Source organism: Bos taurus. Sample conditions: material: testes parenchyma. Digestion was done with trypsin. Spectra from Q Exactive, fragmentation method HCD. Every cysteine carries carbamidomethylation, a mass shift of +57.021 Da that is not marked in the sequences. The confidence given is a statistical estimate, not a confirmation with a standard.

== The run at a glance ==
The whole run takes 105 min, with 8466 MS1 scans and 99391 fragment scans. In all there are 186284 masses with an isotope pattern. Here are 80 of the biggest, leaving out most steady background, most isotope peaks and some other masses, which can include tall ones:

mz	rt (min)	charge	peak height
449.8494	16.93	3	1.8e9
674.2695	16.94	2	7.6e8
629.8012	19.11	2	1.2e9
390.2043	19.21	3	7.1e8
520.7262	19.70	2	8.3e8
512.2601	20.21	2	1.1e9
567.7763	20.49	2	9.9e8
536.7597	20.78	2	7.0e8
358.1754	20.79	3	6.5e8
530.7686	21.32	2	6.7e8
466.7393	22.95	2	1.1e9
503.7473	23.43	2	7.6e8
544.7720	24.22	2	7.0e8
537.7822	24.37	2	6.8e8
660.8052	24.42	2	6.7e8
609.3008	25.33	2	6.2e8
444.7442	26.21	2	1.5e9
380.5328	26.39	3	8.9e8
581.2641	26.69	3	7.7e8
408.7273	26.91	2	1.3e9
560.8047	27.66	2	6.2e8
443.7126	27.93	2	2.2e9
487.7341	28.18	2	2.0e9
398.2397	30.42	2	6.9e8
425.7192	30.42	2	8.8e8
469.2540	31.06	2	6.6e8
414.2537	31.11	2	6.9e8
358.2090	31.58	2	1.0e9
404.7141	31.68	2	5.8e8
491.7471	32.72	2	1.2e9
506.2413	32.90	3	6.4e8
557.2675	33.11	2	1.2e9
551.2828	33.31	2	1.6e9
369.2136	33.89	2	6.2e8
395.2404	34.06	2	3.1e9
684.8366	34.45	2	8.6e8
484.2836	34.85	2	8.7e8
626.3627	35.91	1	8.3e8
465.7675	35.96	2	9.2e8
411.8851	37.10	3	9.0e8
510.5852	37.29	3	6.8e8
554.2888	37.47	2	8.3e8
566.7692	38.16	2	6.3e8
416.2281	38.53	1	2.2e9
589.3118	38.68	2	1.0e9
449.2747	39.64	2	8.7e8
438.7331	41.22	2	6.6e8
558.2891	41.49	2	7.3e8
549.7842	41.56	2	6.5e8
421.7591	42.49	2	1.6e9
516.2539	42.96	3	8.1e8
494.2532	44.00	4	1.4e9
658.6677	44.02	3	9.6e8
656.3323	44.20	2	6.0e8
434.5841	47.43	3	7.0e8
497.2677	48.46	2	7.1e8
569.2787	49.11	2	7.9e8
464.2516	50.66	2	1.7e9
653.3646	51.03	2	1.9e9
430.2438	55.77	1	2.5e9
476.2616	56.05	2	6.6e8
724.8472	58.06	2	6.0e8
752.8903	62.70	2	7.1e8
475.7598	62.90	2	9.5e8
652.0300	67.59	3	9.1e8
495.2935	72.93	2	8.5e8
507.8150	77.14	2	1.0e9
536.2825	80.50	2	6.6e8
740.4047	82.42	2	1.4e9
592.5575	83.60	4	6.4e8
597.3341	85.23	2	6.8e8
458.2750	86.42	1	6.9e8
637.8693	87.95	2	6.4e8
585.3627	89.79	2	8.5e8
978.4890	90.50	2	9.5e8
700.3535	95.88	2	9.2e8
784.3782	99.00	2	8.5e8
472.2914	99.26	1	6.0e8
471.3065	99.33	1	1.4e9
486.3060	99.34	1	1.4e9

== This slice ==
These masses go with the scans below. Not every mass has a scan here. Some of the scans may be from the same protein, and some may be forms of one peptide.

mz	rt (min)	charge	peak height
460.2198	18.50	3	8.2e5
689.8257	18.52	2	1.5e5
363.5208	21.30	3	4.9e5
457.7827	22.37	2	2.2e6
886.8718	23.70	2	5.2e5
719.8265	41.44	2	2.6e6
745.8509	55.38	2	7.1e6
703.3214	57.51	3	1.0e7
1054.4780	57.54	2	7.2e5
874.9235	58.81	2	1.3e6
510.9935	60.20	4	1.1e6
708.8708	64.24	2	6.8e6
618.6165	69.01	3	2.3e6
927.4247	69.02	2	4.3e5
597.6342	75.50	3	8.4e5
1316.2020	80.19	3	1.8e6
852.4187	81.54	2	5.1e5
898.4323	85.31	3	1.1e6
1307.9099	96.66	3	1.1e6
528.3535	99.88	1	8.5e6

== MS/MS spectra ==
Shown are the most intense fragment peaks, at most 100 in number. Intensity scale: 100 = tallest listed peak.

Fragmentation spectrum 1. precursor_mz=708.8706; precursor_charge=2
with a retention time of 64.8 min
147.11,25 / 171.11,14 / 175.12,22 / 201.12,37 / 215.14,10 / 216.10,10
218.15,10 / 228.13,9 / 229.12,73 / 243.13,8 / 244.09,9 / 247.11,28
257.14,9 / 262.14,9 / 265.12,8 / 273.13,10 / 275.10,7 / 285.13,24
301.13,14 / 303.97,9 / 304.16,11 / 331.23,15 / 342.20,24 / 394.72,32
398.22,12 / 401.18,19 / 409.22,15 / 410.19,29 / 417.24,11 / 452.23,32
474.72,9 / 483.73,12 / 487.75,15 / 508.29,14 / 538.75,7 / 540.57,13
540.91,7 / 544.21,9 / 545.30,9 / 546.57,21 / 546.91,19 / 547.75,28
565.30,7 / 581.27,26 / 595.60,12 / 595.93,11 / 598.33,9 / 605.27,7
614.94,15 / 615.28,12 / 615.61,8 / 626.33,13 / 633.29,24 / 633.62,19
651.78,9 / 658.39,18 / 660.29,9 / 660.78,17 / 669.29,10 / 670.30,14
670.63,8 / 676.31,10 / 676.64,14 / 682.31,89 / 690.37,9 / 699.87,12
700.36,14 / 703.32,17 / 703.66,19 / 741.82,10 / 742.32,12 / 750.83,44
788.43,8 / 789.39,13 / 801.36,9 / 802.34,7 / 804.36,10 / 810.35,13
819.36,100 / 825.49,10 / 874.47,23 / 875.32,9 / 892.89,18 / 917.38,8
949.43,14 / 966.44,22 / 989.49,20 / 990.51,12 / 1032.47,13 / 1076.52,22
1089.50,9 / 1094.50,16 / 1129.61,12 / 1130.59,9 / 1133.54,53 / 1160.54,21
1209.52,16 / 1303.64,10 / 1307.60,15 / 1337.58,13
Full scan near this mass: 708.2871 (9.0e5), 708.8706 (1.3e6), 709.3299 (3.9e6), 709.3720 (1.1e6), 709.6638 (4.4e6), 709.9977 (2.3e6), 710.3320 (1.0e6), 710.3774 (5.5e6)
What each peak is:
1133.54 y10
874.47 y7
175.12 y1
1076.52 y9
989.49 y8
658.39 y5
171.11 b2
700.36 parent-NH3²⁺
699.87 parent-H2O²⁺
417.24 y3
304.16 y2
1303.64 y12
545.30 y4
Assignment: LGLGSDSELQIER
Confidence in the match: 90%

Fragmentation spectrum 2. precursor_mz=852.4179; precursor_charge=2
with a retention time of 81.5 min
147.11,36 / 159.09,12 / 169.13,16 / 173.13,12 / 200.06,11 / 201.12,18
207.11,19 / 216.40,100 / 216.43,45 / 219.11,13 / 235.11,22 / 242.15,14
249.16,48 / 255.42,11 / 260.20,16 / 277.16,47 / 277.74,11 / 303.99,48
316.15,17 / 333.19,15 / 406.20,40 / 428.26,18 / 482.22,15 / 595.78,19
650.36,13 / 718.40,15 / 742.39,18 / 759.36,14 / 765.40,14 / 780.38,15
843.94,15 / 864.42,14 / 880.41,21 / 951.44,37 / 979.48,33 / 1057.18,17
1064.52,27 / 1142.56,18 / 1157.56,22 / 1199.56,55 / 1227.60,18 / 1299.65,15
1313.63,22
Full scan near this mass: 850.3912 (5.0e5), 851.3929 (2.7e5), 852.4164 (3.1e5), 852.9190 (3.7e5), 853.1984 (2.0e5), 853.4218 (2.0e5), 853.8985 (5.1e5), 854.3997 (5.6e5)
What each peak is:
1199.56 y10
249.16 a2
277.16 b2
406.20 b3
979.48 y8
880.41 y7
1142.56 y9
765.40 y6
650.36 y5
Assignment: YLEVGYVDDTQFVR
Confidence in the match: 99%

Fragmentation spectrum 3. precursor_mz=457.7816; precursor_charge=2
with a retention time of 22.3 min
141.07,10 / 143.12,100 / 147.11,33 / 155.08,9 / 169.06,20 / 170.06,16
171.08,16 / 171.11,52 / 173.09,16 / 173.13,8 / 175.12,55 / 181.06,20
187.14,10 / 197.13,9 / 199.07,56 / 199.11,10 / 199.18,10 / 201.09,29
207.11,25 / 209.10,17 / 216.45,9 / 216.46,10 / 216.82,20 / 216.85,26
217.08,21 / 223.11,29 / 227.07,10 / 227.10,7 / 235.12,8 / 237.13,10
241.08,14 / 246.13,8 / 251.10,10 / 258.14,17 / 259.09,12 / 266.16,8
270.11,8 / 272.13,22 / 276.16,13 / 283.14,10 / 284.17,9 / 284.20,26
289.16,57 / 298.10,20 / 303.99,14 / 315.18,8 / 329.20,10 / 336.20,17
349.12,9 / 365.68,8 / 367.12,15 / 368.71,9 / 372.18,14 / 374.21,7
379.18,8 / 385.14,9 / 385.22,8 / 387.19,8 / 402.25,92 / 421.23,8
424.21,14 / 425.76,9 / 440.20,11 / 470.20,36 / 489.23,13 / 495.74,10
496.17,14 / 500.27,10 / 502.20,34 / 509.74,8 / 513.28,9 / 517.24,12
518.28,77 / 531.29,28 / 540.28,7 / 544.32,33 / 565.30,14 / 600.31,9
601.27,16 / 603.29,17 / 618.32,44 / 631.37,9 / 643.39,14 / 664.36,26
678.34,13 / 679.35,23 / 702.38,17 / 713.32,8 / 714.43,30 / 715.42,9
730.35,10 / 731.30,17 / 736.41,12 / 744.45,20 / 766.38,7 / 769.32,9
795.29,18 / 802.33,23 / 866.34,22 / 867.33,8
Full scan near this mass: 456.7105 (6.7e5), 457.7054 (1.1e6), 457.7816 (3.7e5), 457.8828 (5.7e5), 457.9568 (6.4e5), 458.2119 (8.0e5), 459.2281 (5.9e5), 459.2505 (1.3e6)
What each peak is:
143.12 a2
518.28 y4
171.11 b2
147.11 y1
744.45 y6
500.27 y4-H2O
284.17 y2
631.37 y5
421.23 y3
266.16 y2-H2O
Assignment: AVLIPHHK
Confidence in the match: 99%
Apparently also in the isolation window: AEAVAAVQR, charge 2, m/z 457.76; its peaks: y1 175.12, b2 201.09, y3 402.25, y5 544.32, y6 643.39, y7 714.43

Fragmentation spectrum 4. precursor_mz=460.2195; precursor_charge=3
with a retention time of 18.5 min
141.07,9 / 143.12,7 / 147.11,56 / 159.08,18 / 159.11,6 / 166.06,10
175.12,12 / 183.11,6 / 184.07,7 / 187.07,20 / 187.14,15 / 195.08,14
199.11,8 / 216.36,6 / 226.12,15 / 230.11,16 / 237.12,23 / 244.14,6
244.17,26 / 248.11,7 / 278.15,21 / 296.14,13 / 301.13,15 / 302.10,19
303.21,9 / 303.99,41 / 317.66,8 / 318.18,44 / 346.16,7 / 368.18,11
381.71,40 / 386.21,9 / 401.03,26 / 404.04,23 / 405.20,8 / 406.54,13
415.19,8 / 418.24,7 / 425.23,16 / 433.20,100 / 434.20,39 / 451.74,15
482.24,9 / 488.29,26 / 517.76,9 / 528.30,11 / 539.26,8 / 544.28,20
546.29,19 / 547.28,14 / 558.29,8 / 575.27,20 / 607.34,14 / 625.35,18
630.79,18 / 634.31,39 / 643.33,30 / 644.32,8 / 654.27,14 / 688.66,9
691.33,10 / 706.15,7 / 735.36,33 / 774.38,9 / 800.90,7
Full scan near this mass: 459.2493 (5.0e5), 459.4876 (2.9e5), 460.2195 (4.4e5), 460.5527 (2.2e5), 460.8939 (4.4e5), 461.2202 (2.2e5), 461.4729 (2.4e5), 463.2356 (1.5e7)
What each peak is:
147.11 y1
634.31 y5
735.36 y6
575.27 y10²⁺
302.10 internal DAD
630.79 y11-NH3²⁺
230.11 b2
547.28 y4
368.18 y6²⁺
303.21 y2
517.76 y9²⁺
482.24 y8²⁺
415.19 internal DADL
317.66 y5²⁺
418.24 y3
Assignment: TQDADLTSEDRK
Confidence in the match: 99%

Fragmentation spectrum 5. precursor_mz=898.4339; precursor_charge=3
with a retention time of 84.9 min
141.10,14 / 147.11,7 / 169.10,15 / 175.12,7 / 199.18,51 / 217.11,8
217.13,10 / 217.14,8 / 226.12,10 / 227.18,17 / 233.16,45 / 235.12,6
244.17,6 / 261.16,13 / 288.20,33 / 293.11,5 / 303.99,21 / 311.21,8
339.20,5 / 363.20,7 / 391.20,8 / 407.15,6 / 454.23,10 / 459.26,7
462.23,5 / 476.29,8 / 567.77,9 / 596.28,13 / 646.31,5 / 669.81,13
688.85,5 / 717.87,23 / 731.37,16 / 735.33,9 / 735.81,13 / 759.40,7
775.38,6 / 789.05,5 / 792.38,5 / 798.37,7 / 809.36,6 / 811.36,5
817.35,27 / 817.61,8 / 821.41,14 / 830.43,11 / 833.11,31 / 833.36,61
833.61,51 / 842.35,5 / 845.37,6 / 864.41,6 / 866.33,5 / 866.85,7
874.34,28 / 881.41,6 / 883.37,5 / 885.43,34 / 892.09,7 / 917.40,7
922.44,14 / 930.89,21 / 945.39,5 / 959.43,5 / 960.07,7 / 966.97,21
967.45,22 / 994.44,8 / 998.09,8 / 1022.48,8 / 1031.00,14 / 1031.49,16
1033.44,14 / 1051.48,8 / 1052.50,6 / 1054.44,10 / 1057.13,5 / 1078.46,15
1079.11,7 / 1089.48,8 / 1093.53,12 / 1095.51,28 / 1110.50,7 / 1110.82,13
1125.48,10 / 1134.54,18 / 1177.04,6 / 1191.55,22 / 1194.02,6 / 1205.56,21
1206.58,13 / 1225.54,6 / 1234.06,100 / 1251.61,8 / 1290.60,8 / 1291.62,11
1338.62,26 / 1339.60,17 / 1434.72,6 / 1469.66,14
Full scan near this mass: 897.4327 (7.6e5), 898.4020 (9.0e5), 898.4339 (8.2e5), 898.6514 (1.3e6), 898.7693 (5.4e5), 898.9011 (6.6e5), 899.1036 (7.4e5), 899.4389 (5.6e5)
What each peak is:
1234.06 y21²⁺
199.18 a2
885.43 y15²⁺
288.20 y2
1095.51 y18²⁺
717.87 y12²⁺
1205.56 y20²⁺
966.97 y16²⁺
227.18 b2
1031.00 y17²⁺
830.43 y7
1022.48 y17-NH3²⁺
391.20 internal LGGY
1290.60 y22²⁺
759.40 y6
175.12 y1
1225.54 y21-NH3²⁺
1434.72 y12
407.15 internal GGYE
1177.04 y19²⁺
775.38 y13²⁺
959.43 b17-NH3²⁺
646.31 y5
Assignment: LLGGYEQYGYDGRDYIALNEDLR
Confidence in the match: 99%

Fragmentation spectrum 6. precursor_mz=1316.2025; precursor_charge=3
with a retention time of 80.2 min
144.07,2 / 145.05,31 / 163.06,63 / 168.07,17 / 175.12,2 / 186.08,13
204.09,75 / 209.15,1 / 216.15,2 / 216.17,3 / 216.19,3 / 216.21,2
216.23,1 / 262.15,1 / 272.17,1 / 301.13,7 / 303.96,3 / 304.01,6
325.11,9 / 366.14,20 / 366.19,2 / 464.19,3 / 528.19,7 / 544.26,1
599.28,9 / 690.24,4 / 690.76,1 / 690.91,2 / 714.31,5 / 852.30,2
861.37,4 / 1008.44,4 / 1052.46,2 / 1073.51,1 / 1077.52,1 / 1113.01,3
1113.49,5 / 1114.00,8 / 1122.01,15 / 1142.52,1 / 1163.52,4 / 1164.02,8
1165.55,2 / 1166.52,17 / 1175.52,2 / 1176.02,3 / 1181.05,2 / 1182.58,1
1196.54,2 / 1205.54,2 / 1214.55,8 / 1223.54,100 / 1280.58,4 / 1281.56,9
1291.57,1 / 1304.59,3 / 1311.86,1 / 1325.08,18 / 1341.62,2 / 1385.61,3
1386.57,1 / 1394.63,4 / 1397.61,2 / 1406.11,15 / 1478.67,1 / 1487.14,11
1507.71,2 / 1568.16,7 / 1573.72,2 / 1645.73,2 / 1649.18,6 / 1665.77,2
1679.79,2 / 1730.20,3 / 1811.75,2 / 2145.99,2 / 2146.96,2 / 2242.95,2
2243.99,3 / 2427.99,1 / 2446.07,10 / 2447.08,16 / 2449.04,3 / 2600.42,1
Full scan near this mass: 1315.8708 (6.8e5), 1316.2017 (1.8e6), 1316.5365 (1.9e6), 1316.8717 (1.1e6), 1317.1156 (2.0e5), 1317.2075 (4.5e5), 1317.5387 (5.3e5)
What each peak is:
1223.54 Y1²⁺
204.09 HexNAc
366.14 HexHexNAc
1325.08 Y2²⁺
1166.52 y10
168.07 HexNAc-2H2O
2447.08 Y1 iso1
1406.11 Y3²⁺
1122.01 Y0²⁺
186.08 HexNAc-H2O
1487.14 Y4²⁺
2446.07 Y1
599.28 y5
528.19 Hex2HexNAc
301.13 b2
1568.16 Y5²⁺
714.31 y6
1008.44 y8
861.37 y7
1394.63 y12
464.19 b3
144.07 HexNAc fragment
175.12 y1
1507.71 y13
1665.77 y15
262.15 y2
1077.52 b9
Assignment: YHYN[Glycan:HexNAc2Hex8]GTLLDGTFFDSSYSR isolated at M+1
Confidence in the match: 90%

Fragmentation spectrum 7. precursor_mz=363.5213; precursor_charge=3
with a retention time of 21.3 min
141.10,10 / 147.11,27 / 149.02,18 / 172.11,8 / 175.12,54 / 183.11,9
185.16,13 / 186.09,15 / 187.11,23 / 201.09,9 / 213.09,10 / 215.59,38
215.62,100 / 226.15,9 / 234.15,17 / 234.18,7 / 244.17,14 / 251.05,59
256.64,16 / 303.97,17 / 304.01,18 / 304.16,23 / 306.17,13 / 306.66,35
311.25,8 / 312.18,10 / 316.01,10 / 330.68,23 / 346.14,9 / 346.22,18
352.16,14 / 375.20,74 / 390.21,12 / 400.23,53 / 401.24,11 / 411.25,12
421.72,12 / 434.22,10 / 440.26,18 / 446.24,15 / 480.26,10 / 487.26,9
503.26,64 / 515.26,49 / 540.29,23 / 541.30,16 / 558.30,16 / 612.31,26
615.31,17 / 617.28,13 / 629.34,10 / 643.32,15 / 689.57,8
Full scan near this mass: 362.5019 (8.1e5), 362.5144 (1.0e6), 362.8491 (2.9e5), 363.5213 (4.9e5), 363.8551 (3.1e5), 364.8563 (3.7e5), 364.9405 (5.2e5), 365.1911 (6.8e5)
What each peak is:
375.20 y3
503.26 y5
175.12 y1
515.26 b4
304.16 y2
643.32 b6
446.24 y4
Assignment: KWEAAGAAER
Confidence in the match: 99%

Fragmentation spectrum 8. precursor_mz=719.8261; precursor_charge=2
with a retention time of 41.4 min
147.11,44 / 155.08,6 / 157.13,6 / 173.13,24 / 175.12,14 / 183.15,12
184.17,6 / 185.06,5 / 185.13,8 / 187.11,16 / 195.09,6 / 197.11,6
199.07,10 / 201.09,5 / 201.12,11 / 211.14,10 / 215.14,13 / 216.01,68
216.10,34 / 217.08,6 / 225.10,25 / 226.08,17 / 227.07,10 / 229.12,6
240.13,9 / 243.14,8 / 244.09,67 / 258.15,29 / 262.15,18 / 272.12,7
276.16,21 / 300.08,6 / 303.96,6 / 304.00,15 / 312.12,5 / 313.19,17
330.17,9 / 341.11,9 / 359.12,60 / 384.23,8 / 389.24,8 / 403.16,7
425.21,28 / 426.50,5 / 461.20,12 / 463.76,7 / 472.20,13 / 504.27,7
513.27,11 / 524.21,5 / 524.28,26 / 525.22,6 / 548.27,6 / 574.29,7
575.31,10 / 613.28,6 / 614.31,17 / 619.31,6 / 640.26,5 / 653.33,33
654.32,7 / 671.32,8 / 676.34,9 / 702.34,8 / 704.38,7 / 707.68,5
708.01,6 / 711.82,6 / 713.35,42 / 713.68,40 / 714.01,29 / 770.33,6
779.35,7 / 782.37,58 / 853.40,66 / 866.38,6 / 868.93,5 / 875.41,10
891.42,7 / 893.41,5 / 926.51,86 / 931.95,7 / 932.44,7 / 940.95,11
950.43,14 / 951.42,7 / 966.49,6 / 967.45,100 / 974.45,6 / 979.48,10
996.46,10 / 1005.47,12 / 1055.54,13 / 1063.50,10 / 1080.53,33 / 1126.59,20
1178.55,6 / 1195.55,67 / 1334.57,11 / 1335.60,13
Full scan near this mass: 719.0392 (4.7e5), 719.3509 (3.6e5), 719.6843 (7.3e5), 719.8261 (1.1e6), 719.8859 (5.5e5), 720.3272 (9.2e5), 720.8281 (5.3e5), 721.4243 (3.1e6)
What each peak is:
967.45 y8
1195.55 y10
244.09 b2
853.40 y7
359.12 b3
782.37 y6
216.10 a2
1080.53 y9
653.33 y5
425.21 y3
524.28 y4
262.15 y2
226.08 b2-H2O
950.43 y8-NH3
175.12 y1
472.20 b4
201.12 internal DL-CO
1063.50 y9-NH3
227.07 b2-NH3
341.11 b3-H2O
229.12 internal DL
201.09 internal AE
640.26 b6-NH3
Assignment: NEDLNAEEVYSR
Confidence in the match: 99%

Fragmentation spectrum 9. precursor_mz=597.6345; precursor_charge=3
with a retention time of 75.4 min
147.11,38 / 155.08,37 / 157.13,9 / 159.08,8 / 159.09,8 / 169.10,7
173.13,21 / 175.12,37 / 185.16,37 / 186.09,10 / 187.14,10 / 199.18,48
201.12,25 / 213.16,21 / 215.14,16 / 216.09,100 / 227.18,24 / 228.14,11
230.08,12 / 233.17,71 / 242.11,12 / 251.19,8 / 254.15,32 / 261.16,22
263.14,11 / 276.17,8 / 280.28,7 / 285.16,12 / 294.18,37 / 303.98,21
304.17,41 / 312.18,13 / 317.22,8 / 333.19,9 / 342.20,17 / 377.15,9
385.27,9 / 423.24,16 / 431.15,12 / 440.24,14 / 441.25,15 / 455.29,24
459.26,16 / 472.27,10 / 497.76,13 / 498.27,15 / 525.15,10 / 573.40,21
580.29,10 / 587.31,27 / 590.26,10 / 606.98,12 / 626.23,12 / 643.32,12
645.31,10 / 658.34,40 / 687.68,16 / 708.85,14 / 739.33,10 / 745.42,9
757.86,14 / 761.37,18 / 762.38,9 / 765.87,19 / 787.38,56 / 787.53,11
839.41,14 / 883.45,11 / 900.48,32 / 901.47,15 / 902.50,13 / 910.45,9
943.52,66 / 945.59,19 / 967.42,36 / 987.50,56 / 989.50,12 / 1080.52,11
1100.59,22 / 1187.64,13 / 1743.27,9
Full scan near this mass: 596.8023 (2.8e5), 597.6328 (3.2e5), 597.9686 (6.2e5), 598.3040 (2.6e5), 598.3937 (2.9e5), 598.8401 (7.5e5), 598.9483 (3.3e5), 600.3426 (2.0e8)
What each peak is:
233.17 a2
787.38 y6
987.50 y8
658.34 y5
175.12 y1
900.48 y7
587.31 y4
261.16 b2
1100.59 y9
765.87 y13²⁺
708.85 y12²⁺
839.41 y14²⁺
440.24 y3
312.18 y2
431.15 internal NDNS
883.45 y7-NH3
Assignment: IFNDNSLSIEAFQHR
Confidence in the match: 99%

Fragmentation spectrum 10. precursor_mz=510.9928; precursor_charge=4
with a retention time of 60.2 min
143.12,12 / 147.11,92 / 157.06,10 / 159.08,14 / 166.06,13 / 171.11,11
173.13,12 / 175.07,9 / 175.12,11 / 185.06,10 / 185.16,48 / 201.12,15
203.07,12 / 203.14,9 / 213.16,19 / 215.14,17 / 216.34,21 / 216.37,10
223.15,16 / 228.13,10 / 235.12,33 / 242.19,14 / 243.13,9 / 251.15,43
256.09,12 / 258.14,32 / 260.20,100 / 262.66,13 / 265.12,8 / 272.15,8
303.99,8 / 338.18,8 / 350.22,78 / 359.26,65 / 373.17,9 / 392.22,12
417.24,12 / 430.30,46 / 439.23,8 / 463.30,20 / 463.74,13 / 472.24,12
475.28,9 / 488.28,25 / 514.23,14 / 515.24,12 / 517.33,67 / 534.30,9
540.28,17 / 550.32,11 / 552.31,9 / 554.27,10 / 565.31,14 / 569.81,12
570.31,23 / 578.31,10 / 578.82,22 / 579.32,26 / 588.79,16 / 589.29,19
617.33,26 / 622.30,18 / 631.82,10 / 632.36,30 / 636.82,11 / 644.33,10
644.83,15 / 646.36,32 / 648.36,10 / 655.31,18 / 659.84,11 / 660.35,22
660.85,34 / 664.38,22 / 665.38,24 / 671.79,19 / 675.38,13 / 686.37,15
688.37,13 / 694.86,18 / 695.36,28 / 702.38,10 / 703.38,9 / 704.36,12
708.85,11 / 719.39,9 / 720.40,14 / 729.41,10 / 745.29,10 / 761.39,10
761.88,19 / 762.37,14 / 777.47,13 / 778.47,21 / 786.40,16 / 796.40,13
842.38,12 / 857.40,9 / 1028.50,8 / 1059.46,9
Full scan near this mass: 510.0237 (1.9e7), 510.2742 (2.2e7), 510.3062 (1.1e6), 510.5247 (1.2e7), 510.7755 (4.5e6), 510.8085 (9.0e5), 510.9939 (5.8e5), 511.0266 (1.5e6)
What each peak is: none made
Assignment: unassigned
Part of the spectrum fits: VIHLSNLPHSGYSDSAVLK, charge 4, m/z 510.02; its peaks: y1 147.11, b2 213.16, y2 260.20, b3 350.22, y3 359.26, y4 430.30, b4 463.30, y5 517.33, y6 632.36, b6 664.38, y7 719.39

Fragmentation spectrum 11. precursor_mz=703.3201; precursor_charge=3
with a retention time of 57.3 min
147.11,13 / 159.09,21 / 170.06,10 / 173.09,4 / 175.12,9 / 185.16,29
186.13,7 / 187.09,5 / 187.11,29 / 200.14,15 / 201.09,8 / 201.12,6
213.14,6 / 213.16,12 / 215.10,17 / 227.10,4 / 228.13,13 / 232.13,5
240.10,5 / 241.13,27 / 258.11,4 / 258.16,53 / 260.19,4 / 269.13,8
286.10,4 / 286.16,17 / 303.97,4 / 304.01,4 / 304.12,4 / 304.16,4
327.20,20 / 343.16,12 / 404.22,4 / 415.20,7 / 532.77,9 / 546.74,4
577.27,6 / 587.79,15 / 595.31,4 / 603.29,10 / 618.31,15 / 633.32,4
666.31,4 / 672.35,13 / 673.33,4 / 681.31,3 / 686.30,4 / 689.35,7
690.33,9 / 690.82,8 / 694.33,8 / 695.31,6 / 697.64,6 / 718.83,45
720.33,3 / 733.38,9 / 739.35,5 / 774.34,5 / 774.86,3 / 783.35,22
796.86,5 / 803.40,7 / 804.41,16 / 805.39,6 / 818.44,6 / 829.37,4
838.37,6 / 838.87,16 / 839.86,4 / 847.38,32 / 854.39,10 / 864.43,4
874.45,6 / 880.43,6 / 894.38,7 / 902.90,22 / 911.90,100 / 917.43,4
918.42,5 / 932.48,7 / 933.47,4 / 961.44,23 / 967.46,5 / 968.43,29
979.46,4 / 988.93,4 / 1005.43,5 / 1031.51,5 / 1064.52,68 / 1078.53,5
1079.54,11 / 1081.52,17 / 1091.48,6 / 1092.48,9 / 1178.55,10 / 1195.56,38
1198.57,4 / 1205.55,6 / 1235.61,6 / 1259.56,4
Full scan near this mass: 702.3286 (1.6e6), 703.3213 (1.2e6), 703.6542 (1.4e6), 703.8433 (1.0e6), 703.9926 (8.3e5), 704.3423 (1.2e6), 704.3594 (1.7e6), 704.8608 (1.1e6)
What each peak is:
911.90 y14²⁺
258.16 a2
718.83 y11²⁺
847.38 y13²⁺
961.44 y15²⁺
783.35 y12²⁺
902.90 y14-H2O²⁺
159.09 imm W
286.16 b2
838.87 y13-NH3²⁺
804.41 y6
672.35 y5-NH3
690.33 y10²⁺
175.12 y1
894.38 b14-H2O²⁺
415.20 b3
577.27 y8²⁺
697.64 parent-NH3³⁺
838.37 y13-H2O²⁺
774.34 y12-H2O²⁺
404.22 y3
681.31 y10-H2O²⁺
Assignment: WVEQEGPEYWDRETQR
Confidence in the match: 99%

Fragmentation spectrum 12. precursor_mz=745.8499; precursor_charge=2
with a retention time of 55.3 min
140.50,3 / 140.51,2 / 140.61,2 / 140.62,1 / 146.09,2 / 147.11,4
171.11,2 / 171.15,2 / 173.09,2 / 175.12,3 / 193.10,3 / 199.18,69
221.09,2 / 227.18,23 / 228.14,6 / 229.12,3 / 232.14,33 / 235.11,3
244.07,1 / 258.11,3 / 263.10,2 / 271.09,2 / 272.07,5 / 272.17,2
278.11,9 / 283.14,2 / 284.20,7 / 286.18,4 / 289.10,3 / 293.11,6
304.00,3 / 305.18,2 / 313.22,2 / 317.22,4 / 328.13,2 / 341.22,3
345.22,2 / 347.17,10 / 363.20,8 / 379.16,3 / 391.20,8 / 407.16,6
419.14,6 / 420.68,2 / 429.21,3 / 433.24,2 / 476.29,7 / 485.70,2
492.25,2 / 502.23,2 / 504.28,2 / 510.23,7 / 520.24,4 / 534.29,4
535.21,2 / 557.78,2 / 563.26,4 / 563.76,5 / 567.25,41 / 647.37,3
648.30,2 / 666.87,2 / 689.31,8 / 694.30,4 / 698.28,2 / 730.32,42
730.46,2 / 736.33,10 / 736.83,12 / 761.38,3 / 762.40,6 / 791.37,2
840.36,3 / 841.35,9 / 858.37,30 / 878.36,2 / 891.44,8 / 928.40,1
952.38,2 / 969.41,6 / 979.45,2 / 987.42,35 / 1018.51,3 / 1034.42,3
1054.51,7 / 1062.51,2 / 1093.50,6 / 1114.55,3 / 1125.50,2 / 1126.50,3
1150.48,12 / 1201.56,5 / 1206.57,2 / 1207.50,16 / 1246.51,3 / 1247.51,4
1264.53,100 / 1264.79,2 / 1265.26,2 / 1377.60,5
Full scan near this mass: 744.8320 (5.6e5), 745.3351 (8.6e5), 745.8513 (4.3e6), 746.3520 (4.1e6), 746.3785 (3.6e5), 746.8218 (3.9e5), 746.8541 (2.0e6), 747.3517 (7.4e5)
Against scan 5, the neutral mass is about 1202.59 Da lighter. Recurring here: that scan's b2 and y1. Moved by the same mass, divided by the ion's charge: that scan's y22²⁺ to 689.31 (y12²⁺ here).
What each peak is:
1264.53 y11
199.18 a2
730.32 y6
567.25 y5
987.42 y8
232.14 y2
858.37 y7
227.18 b2
1207.50 y10
1150.48 y9
347.17 y3
278.11 internal GGY
841.35 y7-NH3
391.20 internal LGGY
689.31 y12²⁺
476.29 a5
284.20 b3
510.23 y4
969.41 y8-H2O
293.11 internal YE
407.16 internal GGYE
228.14 internal LGG
1377.60 y12
1247.51 y11-NH3
341.22 b4
1246.51 y11-H2O
175.12 y1
840.36 y7-H2O
193.10 internal GY-CO
258.11 internal EQ
761.38 b7
171.11 internal LG
504.28 b5
313.22 a4
221.09 internal GY
420.68 y7-H2O²⁺
485.70 y8-NH3²⁺
Assignment: LLGGYEQYGYDGR
Confidence in the match: 99%
Apparently also in the isolation window: QCFYEDITQGTK, charge 2, m/z 745.34; its peaks: y1 147.11, b2 289.10, y3 305.18, y5 534.29, y6 647.37, y7 762.40, y8 891.44, y9 1054.51

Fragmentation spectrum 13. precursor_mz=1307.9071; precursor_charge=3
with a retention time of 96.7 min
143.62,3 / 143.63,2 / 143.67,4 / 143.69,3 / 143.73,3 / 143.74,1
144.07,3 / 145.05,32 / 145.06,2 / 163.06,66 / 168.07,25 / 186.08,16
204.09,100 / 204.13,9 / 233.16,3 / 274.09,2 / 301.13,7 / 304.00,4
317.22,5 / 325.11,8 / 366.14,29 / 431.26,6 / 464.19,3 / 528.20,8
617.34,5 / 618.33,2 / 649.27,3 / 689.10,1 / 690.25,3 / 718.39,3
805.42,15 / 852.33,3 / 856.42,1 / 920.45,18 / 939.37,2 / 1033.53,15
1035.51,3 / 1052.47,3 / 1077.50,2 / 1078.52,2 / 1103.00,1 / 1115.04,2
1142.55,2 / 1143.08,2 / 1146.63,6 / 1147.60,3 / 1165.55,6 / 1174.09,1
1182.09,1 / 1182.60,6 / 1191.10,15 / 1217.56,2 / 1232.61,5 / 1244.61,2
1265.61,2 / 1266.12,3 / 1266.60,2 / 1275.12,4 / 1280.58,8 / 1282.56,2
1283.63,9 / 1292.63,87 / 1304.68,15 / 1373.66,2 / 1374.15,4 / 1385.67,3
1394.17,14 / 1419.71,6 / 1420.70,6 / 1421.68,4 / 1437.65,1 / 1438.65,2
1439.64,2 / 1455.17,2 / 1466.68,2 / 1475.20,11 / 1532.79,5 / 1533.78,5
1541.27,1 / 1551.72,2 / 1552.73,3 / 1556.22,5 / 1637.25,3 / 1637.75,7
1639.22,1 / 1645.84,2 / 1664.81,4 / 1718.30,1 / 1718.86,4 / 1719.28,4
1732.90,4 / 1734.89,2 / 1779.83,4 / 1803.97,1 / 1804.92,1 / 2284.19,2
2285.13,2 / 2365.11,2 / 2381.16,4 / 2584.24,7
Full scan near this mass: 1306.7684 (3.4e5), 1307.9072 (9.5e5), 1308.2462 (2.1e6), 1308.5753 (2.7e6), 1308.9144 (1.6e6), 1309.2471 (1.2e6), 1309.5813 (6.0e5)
What each peak is:
204.09 HexNAc
1292.63 Y1²⁺
366.14 HexHexNAc
168.07 HexNAc-2H2O
920.45 y8
186.08 HexNAc-H2O
1304.68 y12
1033.53 y9
1191.10 Y0²⁺
805.42 y7
1394.17 Y2²⁺
1475.20 Y3²⁺
204.13 y2
528.20 Hex2HexNAc
1637.75 Y5²⁺ iso1
2584.24 Y1
301.13 b2
1419.71 y13
431.26 y4
1146.63 y10
617.34 y5
1556.22 Y4²⁺
1532.79 y14
317.22 y3
1732.90 y16
2381.16 Y0
464.19 b3
718.39 y6
649.27 b5
144.07 HexNAc fragment
1637.25 Y5²⁺
1217.56 b11-H2O
1077.50 b9
1803.97 y17
Assignment: YHYN[Glycan:HexNAc2Hex7]ASLLDGTLLDSTWNLGK
Confidence in the match: 90%

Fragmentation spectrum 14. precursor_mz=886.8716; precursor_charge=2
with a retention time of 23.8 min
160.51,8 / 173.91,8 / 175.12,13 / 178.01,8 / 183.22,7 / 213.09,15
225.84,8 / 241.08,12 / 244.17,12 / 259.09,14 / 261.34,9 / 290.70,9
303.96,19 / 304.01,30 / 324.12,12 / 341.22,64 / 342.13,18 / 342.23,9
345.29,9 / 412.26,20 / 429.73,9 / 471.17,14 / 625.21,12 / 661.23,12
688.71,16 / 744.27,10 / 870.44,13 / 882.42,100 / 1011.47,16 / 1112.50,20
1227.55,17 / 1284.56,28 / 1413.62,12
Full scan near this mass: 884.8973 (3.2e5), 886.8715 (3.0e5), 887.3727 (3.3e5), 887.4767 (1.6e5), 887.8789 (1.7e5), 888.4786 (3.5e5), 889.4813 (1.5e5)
What each peak is:
882.42 y8
341.22 y3
1284.56 y12
412.26 y4
1112.50 y10
342.13 b3-H2O
1227.55 y11
1011.47 y9
213.09 b2-H2O
471.17 b4-H2O
259.09 internal EE
1413.62 y13
244.17 y2
661.23 b6
241.08 internal EE-H2O
744.27 b7-H2O
Assignment: ETEEGDTEPEEDAPPK
Confidence in the match: 99%

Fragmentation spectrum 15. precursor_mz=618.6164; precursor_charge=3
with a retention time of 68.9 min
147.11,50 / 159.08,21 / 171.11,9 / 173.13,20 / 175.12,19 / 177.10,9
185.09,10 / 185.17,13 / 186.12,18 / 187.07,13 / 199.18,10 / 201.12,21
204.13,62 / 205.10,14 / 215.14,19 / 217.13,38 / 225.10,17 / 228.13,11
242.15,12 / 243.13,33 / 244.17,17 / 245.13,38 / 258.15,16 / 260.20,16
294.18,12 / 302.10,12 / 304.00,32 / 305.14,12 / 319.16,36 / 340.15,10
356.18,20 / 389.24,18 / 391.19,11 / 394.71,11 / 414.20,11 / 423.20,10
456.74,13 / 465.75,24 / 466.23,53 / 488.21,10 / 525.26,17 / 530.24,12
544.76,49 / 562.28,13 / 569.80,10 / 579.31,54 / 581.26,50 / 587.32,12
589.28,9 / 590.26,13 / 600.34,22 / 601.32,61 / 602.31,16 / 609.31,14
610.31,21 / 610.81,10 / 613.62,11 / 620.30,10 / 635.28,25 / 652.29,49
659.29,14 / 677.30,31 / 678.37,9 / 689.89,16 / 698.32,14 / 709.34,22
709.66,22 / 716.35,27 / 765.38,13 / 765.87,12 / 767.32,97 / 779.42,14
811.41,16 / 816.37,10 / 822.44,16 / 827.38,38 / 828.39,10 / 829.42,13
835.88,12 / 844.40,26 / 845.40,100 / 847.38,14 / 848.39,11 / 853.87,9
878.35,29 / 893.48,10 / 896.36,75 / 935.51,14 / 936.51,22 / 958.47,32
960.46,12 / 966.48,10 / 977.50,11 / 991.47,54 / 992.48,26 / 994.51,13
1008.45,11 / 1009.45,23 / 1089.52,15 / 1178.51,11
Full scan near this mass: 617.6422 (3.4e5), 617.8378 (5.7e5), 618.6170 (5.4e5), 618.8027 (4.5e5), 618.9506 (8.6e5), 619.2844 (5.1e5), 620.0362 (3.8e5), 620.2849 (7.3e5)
What each peak is:
845.40 b8
767.32 y7
896.36 y8
204.13 y2
466.23 y4
581.26 y5
147.11 y1
652.29 y6
827.38 b8-H2O
319.16 y3
958.47 b9
677.30 b6
878.35 y8-H2O
1009.45 y9
186.12 y2-H2O
659.29 b6-H2O
205.10 b2
562.28 a5
590.26 b5
302.10 internal DAD
414.20 b8-H2O²⁺
816.37 y15-H2O²⁺
423.20 b8²⁺
589.28 y11²⁺
853.87 y16²⁺
177.10 a2
Assignment: FGTFHSPALEDADFDGK
Confidence in the match: 99%

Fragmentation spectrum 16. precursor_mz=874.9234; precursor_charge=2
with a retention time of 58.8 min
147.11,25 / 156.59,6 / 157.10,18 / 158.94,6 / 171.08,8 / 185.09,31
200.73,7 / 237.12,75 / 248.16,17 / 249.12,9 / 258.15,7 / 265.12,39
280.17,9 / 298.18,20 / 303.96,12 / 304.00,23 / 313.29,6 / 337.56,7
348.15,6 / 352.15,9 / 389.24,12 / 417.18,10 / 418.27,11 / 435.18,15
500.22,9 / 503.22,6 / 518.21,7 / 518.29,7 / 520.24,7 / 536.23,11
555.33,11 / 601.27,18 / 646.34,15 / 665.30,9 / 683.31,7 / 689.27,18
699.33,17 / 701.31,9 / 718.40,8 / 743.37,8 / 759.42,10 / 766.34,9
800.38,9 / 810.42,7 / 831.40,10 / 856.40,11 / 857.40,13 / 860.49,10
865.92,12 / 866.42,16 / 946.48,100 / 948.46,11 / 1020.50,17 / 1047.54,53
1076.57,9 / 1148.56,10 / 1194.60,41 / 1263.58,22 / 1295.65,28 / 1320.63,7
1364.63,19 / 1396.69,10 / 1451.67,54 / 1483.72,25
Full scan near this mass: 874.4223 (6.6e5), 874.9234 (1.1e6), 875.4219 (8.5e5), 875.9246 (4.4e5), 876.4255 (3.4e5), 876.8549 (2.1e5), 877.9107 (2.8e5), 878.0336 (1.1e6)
What each peak is:
1451.67 y12
185.09 b2
147.11 y1
1263.58 y10
298.18 b3
1364.63 y11
157.10 a2
601.27 b6
1020.50 y8
866.42 parent-NH3²⁺
646.34 y5
865.92 parent-H2O²⁺
389.24 y3
831.40 y14²⁺
1148.56 y9
759.42 y6
280.17 b3-H2O
258.15 y2-H2O
518.29 y4
503.22 internal QCTI
Assignment: SPISTDQCTIQELEK
Confidence in the match: 99%

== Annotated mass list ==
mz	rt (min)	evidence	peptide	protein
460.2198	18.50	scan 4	TQDADLTSEDRK	HAUS4
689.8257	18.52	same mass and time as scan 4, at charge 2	TQDADLTSEDRK	HAUS4
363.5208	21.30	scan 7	KWEAAGAAER	D18.2
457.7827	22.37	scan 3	AVLIPHHK	SEC23IP
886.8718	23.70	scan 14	ETEEGDTEPEEDAPPK	Trans-golgi network protein 2 (F6RJ01)
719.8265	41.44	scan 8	NEDLNAEEVYSR	CYP51A1
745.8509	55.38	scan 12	LLGGYEQYGYDGR	D18.2
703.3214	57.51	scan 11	WVEQEGPEYWDRETQR	D18.2
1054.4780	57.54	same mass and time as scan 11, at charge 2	WVEQEGPEYWDRETQR	D18.2
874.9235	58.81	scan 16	SPISTDQCTIQELEK	LZTS1
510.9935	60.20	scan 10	unknown	-
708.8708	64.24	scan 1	LGLGSDSELQIER	FKBP9
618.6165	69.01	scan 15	FGTFHSPALEDADFDGK	EHD2
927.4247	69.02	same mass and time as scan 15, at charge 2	FGTFHSPALEDADFDGK	EHD2
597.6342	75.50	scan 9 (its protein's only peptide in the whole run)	IFNDNSLSIEAFQHR	STAT6 (rests on one peptide)
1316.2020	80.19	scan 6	YHYN[Glycan:HexNAc2Hex8]GTLLDGTFFDSSYSR isolated at M+1	FKBP9
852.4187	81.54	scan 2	YLEVGYVDDTQFVR	D18.2
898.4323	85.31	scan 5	LLGGYEQYGYDGRDYIALNEDLR	D18.2
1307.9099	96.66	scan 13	YHYN[Glycan:HexNAc2Hex7]ASLLDGTLLDSTWNLGK	FKBP9
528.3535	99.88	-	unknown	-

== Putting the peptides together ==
- Scans 1, 6 and 13: 3 peptides of Peptidyl-prolyl cis-trans isomerase FKBP9 (FKBP9, Q2KJC8). These scans cover residues 32-44, 287-305 and 398-418 of its 574 residues.
- Scans 2, 5, 7, 11 and 12: 5 peptides of MHC class I molecule (D18.2, Q95394). These scans cover residues 46-59, 75-90, 133-155 and 170-179 of its 363 residues.